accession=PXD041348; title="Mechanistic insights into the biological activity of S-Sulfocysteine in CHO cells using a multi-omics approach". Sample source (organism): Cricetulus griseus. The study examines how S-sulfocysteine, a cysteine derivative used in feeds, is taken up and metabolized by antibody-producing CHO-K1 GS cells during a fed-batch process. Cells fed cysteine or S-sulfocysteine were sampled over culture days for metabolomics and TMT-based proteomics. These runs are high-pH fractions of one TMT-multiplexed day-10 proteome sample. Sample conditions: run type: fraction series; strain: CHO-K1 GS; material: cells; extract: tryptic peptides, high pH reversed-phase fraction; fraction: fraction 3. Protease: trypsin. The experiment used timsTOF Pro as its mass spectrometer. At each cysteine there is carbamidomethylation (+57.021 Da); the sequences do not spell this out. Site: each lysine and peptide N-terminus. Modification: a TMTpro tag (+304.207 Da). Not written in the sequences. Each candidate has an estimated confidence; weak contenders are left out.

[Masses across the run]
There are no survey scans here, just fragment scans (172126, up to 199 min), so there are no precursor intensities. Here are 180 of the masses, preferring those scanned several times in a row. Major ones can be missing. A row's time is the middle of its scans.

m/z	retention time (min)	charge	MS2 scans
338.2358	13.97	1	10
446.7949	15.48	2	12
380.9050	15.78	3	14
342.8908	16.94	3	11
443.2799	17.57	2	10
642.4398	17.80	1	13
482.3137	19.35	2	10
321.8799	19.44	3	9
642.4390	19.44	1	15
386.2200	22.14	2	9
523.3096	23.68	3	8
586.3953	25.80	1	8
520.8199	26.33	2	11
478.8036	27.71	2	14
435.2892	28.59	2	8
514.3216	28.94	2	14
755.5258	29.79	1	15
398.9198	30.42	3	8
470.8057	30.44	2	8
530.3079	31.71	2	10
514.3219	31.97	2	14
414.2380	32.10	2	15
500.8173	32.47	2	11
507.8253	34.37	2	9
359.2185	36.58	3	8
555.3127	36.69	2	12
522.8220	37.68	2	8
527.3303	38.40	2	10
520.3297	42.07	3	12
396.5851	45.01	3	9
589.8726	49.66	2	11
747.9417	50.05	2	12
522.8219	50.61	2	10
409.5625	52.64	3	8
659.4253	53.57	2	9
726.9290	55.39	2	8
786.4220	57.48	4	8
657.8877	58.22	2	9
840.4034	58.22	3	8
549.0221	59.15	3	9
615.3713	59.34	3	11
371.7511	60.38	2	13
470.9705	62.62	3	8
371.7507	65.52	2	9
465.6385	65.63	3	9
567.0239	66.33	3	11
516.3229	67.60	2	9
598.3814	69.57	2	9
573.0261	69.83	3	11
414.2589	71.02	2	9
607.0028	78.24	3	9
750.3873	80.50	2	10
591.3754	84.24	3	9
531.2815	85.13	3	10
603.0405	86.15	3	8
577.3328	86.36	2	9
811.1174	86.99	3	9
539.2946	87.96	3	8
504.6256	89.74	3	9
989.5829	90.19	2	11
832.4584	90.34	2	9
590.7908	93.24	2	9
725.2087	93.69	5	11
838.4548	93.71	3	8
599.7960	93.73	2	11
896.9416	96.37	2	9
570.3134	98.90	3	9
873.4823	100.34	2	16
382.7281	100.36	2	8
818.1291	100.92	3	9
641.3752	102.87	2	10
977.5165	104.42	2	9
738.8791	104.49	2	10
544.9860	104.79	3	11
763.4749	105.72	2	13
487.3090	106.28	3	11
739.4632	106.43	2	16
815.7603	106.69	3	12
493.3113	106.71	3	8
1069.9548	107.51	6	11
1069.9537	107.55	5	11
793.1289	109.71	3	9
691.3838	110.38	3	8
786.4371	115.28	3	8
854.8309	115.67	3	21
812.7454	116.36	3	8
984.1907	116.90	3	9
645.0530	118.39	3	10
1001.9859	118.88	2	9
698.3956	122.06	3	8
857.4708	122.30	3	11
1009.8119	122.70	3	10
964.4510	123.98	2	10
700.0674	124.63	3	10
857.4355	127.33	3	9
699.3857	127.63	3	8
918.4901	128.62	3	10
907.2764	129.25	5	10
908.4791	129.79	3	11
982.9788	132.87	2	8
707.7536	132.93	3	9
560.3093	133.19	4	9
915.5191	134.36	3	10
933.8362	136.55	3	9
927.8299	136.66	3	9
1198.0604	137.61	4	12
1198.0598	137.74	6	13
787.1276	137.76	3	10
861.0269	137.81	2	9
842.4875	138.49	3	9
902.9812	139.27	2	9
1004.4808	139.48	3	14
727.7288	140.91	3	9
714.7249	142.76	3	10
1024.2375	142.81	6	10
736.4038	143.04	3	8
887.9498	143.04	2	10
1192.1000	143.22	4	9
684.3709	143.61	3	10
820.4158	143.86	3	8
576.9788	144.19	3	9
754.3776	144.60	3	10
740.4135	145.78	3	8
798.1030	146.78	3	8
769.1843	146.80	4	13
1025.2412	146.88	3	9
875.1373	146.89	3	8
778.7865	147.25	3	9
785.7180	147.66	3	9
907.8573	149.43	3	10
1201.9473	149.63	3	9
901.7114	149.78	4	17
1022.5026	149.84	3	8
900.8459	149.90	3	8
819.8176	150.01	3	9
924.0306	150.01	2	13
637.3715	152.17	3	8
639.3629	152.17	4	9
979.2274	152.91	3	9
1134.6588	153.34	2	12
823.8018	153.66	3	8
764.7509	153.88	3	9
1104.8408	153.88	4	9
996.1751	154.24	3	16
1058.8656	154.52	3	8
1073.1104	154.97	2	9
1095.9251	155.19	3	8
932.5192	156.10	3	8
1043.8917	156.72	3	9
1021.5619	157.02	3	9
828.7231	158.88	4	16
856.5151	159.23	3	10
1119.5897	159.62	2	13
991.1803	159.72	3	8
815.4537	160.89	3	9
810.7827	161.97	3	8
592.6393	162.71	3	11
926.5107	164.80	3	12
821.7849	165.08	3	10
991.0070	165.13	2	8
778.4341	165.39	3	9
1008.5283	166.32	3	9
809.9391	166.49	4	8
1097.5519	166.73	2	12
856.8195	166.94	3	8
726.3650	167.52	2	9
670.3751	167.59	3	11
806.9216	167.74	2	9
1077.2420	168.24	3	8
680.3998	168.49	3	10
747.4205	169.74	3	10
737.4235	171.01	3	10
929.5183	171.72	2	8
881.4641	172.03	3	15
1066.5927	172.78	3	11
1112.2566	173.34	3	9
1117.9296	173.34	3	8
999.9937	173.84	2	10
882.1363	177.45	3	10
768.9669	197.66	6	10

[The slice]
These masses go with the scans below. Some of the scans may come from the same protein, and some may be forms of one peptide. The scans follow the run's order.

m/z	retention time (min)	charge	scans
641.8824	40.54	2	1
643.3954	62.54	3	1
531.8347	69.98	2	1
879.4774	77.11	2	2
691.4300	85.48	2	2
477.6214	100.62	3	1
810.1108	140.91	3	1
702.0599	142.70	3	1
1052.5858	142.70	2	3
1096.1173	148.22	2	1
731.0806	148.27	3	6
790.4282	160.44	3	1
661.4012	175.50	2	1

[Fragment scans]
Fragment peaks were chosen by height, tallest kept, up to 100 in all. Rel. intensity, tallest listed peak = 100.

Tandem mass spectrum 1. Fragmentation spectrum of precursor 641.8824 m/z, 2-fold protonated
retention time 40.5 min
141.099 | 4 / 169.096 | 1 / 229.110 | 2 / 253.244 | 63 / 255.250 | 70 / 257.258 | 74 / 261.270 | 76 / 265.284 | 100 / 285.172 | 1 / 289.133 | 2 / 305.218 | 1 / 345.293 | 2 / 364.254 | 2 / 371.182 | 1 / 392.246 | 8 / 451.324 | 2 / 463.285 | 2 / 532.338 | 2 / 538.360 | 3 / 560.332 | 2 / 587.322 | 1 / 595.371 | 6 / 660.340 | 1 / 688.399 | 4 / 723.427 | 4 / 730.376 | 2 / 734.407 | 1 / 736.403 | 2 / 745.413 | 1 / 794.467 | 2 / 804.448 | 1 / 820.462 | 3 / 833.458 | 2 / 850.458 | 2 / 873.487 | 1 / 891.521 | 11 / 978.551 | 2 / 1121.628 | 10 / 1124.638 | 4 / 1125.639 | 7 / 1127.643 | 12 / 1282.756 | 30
Fragment assignments: y1 +K (451.324) | y2 +S (538.360) | y3 +G (595.371) | y4 +Q (723.427) | y5 +A (794.467) | y6 +P (891.521) | b1 +S (392.246) | b3 +PA (560.332) | b4 +Q (688.399) | b5 +G (745.413) | a1 (364.254) | a3 (532.338) | precursor (1282.756)
Best candidate: SPAQGSK (90%)
Protein: Pyrroline-5-carboxylate reductase (Pycr2, G3HV63)

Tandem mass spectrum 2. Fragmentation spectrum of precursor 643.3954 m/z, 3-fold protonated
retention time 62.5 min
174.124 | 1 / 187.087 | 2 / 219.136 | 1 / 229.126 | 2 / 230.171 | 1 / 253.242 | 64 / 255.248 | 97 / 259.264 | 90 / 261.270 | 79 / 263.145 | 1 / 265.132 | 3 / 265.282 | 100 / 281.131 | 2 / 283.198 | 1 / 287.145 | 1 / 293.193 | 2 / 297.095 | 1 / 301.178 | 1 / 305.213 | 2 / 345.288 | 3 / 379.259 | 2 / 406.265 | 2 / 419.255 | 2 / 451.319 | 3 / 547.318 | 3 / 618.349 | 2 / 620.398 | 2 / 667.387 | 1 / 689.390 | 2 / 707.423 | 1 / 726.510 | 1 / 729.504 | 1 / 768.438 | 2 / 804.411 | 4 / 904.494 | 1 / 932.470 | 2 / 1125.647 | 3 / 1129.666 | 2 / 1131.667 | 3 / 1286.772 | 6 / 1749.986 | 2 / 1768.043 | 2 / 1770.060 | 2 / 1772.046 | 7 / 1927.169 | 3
Fragment assignments: y1 +K (451.319) | y5^2 (620.398) | b1 +N (419.255) | b2 +Q (547.318) | b3 +A (618.349) | b4 +A (689.390) | b5 +D (804.411) | b6 +Q (932.470) | intact tag (305.213)
Best candidate: NQAADQIKK (90%)
Protein: Succinate--CoA ligase [GDP-forming] subunit beta, mitochondrial (SUCLG2, A0A061I209)

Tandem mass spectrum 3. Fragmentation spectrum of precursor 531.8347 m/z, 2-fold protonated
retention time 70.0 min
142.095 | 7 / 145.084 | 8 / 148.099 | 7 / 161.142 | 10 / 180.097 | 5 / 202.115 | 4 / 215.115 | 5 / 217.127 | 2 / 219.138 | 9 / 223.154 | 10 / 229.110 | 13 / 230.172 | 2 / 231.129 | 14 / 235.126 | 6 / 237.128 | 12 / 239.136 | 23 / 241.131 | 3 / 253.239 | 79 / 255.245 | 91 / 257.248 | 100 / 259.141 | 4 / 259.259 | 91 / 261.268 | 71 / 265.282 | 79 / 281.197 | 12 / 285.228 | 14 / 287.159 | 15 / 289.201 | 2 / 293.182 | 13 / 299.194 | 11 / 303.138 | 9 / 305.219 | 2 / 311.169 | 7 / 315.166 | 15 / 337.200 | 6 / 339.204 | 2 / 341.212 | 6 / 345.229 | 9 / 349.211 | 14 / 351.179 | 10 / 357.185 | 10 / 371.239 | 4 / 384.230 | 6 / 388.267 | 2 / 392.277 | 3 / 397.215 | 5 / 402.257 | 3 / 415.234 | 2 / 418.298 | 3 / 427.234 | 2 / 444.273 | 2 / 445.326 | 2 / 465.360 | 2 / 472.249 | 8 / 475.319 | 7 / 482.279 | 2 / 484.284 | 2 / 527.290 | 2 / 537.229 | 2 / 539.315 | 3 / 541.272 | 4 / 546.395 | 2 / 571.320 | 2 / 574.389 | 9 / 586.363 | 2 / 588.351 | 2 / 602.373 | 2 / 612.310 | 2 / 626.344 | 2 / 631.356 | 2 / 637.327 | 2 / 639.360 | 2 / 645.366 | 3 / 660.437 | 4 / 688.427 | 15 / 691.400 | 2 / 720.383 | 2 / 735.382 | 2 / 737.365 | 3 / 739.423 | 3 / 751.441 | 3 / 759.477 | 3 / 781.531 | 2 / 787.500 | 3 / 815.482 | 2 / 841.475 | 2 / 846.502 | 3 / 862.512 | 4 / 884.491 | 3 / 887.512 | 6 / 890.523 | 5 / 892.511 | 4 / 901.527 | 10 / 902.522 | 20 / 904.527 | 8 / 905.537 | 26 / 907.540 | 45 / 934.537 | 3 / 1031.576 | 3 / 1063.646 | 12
Fragment assignments: y5 (588.351) | y6 +G (645.366) | b1 +L (418.298) | b2 +G (475.319) | b3 +V (574.389) | b4 +N (688.427) | b5 +V (787.500) | y2-17 (259.141) | y4-17 (472.249) | y5-17 (571.320) | a3 (546.395) | a4 (660.437)
Best candidate: LGVNVTR (90%)
Protein: Pyrroline-5-carboxylate reductase (Pycr2, G3HV63)

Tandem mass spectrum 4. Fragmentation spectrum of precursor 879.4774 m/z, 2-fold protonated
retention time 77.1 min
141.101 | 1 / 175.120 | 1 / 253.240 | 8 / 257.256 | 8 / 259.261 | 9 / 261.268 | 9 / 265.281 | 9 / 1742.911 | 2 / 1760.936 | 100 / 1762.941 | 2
Fragment assignments: -
Best candidate: no peptide assigned

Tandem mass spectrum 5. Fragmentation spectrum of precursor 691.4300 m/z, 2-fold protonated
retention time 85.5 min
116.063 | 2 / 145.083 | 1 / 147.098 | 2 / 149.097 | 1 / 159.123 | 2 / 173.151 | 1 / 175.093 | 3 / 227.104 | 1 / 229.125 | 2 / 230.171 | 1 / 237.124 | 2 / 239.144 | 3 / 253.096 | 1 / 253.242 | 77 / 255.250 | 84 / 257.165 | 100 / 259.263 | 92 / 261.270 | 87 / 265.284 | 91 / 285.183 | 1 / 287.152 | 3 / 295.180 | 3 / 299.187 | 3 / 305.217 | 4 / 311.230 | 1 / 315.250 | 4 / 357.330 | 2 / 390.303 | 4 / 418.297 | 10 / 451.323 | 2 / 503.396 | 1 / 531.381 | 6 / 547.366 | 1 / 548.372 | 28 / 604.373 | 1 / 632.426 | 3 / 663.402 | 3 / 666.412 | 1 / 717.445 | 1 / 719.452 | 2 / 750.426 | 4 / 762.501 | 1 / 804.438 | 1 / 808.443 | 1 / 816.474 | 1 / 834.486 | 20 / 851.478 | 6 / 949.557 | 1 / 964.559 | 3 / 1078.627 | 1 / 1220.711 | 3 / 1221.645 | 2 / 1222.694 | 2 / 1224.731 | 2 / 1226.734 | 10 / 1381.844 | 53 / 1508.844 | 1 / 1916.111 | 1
Fragment assignments: y1 +K (451.323) | y2 +P (548.372) | y3 +D (663.402) | y4 +S (750.426) | y5 +T (851.478) | y6 +I (964.559) | b1 +L (418.297) | b2 +I (531.381) | b3 +T (632.426) | b4 +S (719.452) | b5 +D (834.486) | b5-18 (816.474) | a1 (390.303) | precursor (1381.844)
Best candidate: LITSDPK (90%)
Protein: Succinate--CoA ligase [GDP-forming] subunit beta, mitochondrial (SUCLG2, A0A061I209)

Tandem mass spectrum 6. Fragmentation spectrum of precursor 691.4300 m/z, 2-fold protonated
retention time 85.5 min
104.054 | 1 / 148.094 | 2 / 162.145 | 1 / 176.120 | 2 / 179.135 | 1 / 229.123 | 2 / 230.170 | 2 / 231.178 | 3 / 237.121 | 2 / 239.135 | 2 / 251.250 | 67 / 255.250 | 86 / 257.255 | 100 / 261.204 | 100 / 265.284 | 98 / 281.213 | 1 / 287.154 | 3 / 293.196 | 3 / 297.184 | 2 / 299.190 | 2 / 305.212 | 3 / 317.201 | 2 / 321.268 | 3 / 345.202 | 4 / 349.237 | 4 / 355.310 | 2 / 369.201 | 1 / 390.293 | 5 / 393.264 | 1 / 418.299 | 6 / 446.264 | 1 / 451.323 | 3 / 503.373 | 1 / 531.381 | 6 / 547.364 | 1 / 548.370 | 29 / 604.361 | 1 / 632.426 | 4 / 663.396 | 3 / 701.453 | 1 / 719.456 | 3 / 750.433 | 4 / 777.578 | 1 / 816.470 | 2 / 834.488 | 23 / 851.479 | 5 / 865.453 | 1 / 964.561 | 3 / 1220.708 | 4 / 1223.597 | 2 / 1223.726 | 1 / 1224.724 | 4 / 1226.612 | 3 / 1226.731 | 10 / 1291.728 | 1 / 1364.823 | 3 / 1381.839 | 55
Same precursor as scan 5 and at about the same time. Shared peaks include that scan's b4, b5, y1, y2, y3, y4, y5 and y6.
Fragment assignments: y1 +K (451.323) | y2 +P (548.370) | y3 +D (663.396) | y4 +S (750.433) | y5 +T (851.479) | y6 +I (964.561) | b1 +L (418.299) | b2 +I (531.381) | b3 +T (632.426) | b4 +S (719.456) | b5 +D (834.488) | b4-18 (701.453) | b5-18 (816.470) | intact tag (305.212)
Best candidate: LITSDPK (90%)
Protein: Succinate--CoA ligase [GDP-forming] subunit beta, mitochondrial (SUCLG2, A0A061I209)

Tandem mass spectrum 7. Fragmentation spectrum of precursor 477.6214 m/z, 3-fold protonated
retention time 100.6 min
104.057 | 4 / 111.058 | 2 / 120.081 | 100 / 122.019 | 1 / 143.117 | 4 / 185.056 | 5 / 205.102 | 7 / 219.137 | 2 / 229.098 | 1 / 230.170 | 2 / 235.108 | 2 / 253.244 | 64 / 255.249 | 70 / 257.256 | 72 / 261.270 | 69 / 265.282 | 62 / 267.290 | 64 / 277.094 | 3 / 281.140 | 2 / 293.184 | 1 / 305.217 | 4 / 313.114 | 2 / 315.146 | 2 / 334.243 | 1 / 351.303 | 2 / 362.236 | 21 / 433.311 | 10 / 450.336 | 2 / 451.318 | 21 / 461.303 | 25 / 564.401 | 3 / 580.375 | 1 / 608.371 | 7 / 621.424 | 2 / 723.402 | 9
Fragment assignments: y1 +K (451.318) | y2 +L (564.401) | y3 +G (621.424) | b1 +G (362.236) | b2 +V (461.303) | b3 +F (608.371) | b4 +D (723.402) | a1 (334.243) | a2 (433.311) | a3 (580.375) | imm. F (120.081)
Best candidate: GVFDSGLK (99%)
Protein: Succinate--CoA ligase [GDP-forming] subunit beta, mitochondrial (SUCLG2, A0A061I209)

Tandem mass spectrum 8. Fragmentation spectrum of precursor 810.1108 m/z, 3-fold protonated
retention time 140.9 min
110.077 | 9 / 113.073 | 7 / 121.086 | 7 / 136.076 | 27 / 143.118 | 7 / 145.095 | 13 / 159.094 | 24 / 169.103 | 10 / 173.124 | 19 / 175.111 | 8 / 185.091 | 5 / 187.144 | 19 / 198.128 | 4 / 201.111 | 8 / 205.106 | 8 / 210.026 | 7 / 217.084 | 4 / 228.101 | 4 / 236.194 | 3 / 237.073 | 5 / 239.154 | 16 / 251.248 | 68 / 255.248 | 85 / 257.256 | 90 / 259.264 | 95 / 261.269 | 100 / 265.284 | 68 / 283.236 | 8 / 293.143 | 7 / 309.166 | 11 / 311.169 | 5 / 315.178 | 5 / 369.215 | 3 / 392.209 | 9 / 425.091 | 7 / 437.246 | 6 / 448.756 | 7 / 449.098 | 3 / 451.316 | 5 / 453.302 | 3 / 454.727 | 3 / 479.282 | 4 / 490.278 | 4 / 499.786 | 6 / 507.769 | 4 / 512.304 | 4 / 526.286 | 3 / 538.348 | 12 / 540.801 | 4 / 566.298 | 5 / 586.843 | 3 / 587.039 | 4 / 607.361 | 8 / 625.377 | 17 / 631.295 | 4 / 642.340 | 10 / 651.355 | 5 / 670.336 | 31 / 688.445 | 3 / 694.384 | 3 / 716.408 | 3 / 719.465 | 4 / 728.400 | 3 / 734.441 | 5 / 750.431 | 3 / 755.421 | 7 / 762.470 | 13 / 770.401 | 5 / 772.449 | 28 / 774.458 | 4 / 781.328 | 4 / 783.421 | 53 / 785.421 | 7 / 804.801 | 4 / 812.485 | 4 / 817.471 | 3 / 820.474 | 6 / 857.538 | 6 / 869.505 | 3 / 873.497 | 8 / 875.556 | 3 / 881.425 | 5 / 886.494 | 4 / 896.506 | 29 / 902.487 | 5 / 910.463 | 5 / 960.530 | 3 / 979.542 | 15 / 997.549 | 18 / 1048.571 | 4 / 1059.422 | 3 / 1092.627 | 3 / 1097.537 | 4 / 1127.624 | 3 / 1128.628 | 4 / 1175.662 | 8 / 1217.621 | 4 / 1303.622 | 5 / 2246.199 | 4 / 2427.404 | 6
Fragment assignments: y1 +K (451.316) | y2 +S (538.348) | y3 +S (625.377) | y4 +F (772.449) | y5 +T (873.497) | y5^2 (437.246) | y9 (1217.621) | b3 +DSY (670.336) | b4 +L (783.421) | b5 +L (896.506) | b6 +T (997.549) | y4-17 (755.421) | b6-18 (979.542) | b7-18 (1092.627) | a2 (479.282) | a3 (642.340) | imm. Y (136.076)
Best candidate: DSYLLTITATDGTFSSK (99%)
Protein: Protocadherin Fat 1 isoform X1 (Fat1, A0A9J7F397)

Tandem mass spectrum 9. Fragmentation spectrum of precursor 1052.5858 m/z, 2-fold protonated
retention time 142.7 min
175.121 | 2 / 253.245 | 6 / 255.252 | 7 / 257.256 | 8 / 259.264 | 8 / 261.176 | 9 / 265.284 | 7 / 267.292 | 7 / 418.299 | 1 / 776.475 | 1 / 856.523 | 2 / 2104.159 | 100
Fragment assignments: y1 +R (175.121) | y8 (856.523) | b1 +I (418.299) | b5 (776.475) | precursor (2104.159)
Best candidate: IIASSPEMDLPTVSALR (90%)
Protein: Pyrroline-5-carboxylate reductase (Pycr2, G3HV63)

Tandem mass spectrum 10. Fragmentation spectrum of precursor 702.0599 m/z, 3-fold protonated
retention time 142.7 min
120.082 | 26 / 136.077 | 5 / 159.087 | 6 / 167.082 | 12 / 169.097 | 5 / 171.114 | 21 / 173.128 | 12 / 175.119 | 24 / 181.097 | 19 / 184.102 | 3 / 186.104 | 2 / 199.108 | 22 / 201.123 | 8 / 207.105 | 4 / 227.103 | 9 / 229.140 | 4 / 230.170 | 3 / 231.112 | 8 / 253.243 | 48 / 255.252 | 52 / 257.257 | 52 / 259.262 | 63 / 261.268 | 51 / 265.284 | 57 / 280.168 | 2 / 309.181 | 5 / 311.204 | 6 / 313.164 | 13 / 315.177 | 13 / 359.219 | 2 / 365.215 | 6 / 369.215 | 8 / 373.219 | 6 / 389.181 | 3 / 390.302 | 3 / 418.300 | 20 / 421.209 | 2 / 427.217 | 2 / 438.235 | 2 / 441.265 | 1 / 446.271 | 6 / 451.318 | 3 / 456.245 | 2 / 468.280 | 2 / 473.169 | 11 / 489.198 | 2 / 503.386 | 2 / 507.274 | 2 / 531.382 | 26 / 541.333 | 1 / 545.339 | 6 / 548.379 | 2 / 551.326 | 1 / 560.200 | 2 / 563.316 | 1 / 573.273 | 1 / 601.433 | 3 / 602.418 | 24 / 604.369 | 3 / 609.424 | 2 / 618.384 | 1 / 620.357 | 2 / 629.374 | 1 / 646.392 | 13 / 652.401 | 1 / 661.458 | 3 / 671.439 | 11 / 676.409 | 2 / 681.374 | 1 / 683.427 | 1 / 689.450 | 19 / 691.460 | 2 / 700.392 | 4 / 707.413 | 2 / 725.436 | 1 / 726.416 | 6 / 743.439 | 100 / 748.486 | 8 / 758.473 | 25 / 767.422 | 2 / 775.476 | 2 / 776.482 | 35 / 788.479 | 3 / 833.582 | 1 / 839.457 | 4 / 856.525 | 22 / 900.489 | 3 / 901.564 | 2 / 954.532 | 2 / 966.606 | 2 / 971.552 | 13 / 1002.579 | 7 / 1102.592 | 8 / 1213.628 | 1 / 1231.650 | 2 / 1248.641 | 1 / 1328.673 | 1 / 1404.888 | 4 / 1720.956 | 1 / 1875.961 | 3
Same neutral mass as scan 9, in a different charge state and at about the same time. Recurring here: scan 9's b1, b5, y1 and y8.
Fragment assignments: y1 +R (175.119) | y4 +SAL (446.271) | y5 +V (545.339) | y6 +T (646.392) | y7 +P (743.439) | y8 +L (856.525) | y9 +D (971.552) | y10 +M (1102.592) | y12 +PE (1328.673) | b1 +I (418.300) | b2 +I (531.382) | b3 +A (602.418) | b4 +S (689.450) | b5 +S (776.482) | b7 +PE (1002.579) | b9 +MD (1248.641) | y7-18 (725.436) | y7-17 (726.416) | y9-17 (954.532) | y11-18 (1213.628) | b4-18 (671.439) | b5-18 (758.473) | a1 (390.302) | a2 (503.386) | a4 (661.458) | a5 (748.486) | int. DLPT (427.217) | int. PTVSA (456.245) | int. PEMD (473.169) | int. EMDL (489.198)
Best candidate: IIASSPEMDLPTVSALR (99%)
Protein: Pyrroline-5-carboxylate reductase (Pycr2, G3HV63)

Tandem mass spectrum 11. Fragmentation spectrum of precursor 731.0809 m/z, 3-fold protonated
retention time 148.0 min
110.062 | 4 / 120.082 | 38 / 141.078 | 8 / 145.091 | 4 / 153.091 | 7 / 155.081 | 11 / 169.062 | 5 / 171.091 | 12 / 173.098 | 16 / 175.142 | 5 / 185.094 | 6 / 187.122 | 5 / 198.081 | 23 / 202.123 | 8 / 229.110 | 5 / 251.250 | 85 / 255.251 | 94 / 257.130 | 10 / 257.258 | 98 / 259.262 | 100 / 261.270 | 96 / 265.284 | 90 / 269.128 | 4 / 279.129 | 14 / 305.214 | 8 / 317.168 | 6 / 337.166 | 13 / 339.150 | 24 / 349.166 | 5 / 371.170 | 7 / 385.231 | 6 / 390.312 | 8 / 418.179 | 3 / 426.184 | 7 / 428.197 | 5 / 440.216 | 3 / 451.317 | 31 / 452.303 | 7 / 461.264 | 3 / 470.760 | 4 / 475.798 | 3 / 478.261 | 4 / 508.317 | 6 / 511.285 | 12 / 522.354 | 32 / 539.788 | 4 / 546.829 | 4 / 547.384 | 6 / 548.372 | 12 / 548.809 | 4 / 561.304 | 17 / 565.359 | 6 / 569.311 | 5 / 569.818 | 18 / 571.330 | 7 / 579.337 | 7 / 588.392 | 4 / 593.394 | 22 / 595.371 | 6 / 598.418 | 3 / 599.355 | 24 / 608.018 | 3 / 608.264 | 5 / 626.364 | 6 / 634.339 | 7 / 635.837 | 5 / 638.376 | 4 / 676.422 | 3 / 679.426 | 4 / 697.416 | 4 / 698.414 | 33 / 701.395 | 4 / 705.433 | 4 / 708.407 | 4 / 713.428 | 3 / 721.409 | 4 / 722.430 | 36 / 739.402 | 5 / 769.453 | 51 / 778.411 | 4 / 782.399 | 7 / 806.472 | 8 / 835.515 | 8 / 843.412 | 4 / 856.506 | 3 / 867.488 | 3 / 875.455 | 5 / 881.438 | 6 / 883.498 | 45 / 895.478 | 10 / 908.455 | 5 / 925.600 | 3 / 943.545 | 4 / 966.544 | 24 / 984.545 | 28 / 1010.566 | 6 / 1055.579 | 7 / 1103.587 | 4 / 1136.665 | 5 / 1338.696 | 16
Fragment assignments: y1 +K (451.317) | y2 +A (522.354) | y3 +A (593.394) | y4 +E (722.430) | y5 +L (835.515) | b2 +FF (599.355) | b3 +V (698.414) | b4 +A (769.453) | b5 +N (883.498) | b6 +T (984.545) | b7 +A (1055.579) | b6-18 (966.544) | b10-18 (1338.696) | imm. F (120.082) | intact tag (305.214)
Best candidate: FFVANTATEALEAAK (99%)
Protein: Succinate--CoA ligase [GDP-forming] subunit beta, mitochondrial (SUCLG2, A0A061I209)

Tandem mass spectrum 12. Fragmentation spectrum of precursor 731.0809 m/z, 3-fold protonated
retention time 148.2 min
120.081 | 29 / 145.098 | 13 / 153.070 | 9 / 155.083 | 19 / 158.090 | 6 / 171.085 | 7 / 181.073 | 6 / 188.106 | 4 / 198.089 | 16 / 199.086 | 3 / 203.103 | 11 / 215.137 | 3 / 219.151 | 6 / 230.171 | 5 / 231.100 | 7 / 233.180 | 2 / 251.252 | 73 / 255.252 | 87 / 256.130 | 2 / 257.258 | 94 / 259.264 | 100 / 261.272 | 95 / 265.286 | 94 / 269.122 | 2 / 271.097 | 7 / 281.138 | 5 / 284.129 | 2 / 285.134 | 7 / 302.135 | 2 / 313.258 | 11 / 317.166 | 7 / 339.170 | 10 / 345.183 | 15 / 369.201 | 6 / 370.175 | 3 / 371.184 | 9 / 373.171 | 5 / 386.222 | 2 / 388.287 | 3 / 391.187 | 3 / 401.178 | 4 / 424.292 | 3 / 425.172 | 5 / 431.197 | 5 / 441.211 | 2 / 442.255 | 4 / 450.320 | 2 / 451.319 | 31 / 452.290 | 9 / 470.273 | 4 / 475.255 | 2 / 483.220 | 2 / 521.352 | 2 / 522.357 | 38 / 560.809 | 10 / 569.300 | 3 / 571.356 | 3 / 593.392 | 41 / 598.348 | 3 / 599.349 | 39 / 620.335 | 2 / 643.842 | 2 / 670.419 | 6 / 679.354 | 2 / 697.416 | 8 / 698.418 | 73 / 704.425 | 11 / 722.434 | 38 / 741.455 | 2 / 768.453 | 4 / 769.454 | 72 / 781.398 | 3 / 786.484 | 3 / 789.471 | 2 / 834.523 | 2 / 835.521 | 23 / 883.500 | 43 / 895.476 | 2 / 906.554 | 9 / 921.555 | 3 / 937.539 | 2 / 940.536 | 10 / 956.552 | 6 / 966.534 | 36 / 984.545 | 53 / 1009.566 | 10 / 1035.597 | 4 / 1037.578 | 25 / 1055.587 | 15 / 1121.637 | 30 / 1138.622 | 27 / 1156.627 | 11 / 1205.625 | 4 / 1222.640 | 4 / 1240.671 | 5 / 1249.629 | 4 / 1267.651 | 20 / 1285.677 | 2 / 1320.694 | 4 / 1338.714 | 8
Same precursor as scan 11 and at about the same time. The peaks in common include that scan's b5, b6, b7, y1, y2, y3, y4 and y5.
Fragment assignments: y1 +K (451.319) | y2 +A (522.357) | y3 +A (593.392) | y4 +E (722.434) | y5 +L (835.521) | y6 +A (906.554) | y7 +E (1035.597) | b2 +FF (599.349) | b3 +V (698.418) | b4 +A (769.454) | b5 +N (883.500) | b6 +T (984.545) | b7 +A (1055.587) | b8 +T (1156.627) | b9 +E (1285.677) | y4-18 (704.425) | b6-18 (966.534) | b7-18 (1037.578) | b8-18 (1138.622) | b9-18 (1267.651) | a1 (424.292) | a2 (571.356) | a3 (670.419) | a4 (741.455) | a6 (956.552) | int. ATE (302.135) | int. ATEA (373.171) | imm. F (120.081)
Best candidate: FFVANTATEALEAAK (99%)
Protein: Succinate--CoA ligase [GDP-forming] subunit beta, mitochondrial (SUCLG2, A0A061I209)

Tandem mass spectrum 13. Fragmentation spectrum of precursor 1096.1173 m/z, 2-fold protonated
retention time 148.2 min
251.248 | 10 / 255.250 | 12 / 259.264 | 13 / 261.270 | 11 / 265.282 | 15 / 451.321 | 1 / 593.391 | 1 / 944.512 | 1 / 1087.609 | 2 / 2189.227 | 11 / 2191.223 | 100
Fragment assignments: y1 +K (451.321) | y3 +AA (593.391) | precursor-17^2 (1087.609) | precursor (2191.223)
Best candidate: FFVANTATEALEAAK (60%)
Protein: Succinate--CoA ligase [GDP-forming] subunit beta, mitochondrial (SUCLG2, A0A061I209), if the peptide is right

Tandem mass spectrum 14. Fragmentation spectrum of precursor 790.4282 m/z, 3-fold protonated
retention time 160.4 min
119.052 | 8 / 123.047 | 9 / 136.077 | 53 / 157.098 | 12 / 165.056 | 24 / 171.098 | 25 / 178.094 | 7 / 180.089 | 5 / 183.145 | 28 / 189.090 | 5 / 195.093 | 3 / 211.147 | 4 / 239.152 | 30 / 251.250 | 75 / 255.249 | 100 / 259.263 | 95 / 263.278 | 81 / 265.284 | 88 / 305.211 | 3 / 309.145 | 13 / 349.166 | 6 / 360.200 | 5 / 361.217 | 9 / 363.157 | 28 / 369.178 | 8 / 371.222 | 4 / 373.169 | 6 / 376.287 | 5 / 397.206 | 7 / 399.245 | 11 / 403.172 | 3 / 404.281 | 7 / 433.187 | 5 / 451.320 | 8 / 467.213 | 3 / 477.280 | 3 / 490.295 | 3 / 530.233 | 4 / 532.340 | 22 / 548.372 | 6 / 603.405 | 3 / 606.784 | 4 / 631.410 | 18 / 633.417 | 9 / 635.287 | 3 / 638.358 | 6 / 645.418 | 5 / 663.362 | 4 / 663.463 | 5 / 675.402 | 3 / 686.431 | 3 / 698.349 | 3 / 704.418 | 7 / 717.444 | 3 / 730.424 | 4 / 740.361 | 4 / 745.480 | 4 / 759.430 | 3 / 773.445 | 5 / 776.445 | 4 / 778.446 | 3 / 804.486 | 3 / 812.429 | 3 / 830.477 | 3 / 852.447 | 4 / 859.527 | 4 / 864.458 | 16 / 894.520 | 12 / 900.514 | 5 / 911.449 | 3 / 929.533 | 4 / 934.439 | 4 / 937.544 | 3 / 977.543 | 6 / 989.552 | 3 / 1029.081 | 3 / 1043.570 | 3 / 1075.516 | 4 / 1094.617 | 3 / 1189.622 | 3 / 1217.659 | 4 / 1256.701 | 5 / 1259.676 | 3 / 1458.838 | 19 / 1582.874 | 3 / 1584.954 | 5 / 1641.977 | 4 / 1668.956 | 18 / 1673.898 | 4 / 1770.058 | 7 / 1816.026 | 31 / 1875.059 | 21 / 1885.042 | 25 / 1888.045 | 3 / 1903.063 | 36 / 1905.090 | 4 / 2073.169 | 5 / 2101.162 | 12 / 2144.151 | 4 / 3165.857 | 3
Fragment assignments: y4 (467.213) | y8 (911.449) | b1 +V (404.281) | b2 +Q (532.340) | b3 +V (631.410) | b5 +LD (859.527) | b8 +TND (1189.622) | b10 +LR (1458.838) | b11^2 +P (778.446) | b12 +L (1668.956) | b13 +F (1816.026) | b14 +S (1903.063) | b16 +PT (2101.162) | b14-18 (1885.042) | a1 (376.287) | a14 (1875.059) | a16 (2073.169) | int. SPTS (373.169) | imm. Y (136.077)
Best candidate: VQVLDTNDLRPLFSPTSY (99%)
Protein: Protocadherin Fat 1 isoform X1 (Fat1, A0A9J7F397)

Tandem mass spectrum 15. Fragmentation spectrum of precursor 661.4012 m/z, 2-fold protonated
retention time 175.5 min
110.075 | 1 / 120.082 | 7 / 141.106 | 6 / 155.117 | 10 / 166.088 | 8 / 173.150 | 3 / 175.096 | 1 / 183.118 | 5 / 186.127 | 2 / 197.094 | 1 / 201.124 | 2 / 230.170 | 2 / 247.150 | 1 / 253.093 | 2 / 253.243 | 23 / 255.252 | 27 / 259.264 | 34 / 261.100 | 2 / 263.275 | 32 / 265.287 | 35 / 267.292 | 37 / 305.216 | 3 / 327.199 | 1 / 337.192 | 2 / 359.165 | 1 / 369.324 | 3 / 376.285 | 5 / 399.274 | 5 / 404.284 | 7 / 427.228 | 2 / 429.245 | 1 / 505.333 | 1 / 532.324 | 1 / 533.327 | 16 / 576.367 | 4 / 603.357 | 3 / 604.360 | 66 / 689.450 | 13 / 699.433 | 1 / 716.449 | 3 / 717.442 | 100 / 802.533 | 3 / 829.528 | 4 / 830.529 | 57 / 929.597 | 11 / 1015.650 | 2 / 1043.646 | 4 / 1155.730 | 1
Fragment assignments: y1 +F (166.088) | b1 +V (404.284) | b2 +E (533.327) | b3 +A (604.360) | b4 +I (717.442) | b5 +L (830.529) | b6 +V (929.597) | b7 +N (1043.646) | b4-18 (699.433) | a1 (376.285) | a2 (505.333) | a3 (576.367) | a4 (689.450) | a5 (802.533) | a7 (1015.650) | imm. F (120.082) | intact tag (305.216)
Best candidate: VEAILVNIF (99%)
Protein: Succinate--CoA ligase [GDP-forming] subunit beta, mitochondrial (SUCLG2, A0A061I209)

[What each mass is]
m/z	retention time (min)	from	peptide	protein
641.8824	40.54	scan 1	SPAQGSK	Pycr2
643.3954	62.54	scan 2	NQAADQIKK	SUCLG2
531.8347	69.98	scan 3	LGVNVTR	Pycr2
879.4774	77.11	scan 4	not assigned	-
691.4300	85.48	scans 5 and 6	LITSDPK	SUCLG2
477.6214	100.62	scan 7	GVFDSGLK	SUCLG2
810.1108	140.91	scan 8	DSYLLTITATDGTFSSK	Fat1
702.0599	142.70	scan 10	IIASSPEMDLPTVSALR	Pycr2
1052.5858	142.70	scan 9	IIASSPEMDLPTVSALR	Pycr2
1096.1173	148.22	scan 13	FFVANTATEALEAAK (uncertain)	SUCLG2, if the peptide is right
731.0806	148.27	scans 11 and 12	FFVANTATEALEAAK	SUCLG2
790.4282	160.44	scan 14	VQVLDTNDLRPLFSPTSY	Fat1
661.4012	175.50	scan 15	VEAILVNIF	SUCLG2

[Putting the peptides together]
- Scans 1, 3, 9 and 10: 3 peptides of Pyrroline-5-carboxylate reductase (Pycr2, G3HV63). These scans cover residues 30-46, 48-54 and 312-318 of its 320 residues.
- Scans 2, 5, 6, 7, 11, 12 and 15: 5 peptides of Succinate--CoA ligase [GDP-forming] subunit beta, mitochondrial (SUCLG2, A0A061I209). These scans cover residues 106-120, 141-148, 266-274 and 395-410 of its 479 residues. Scan 13 may belong here too.
- Scans 8 and 14: 2 peptides of Protocadherin Fat 1 isoform X1 (Fat1, A0A9J7F397). These scans cover residues 138-155 and 2991-3007 of its 4601 residues.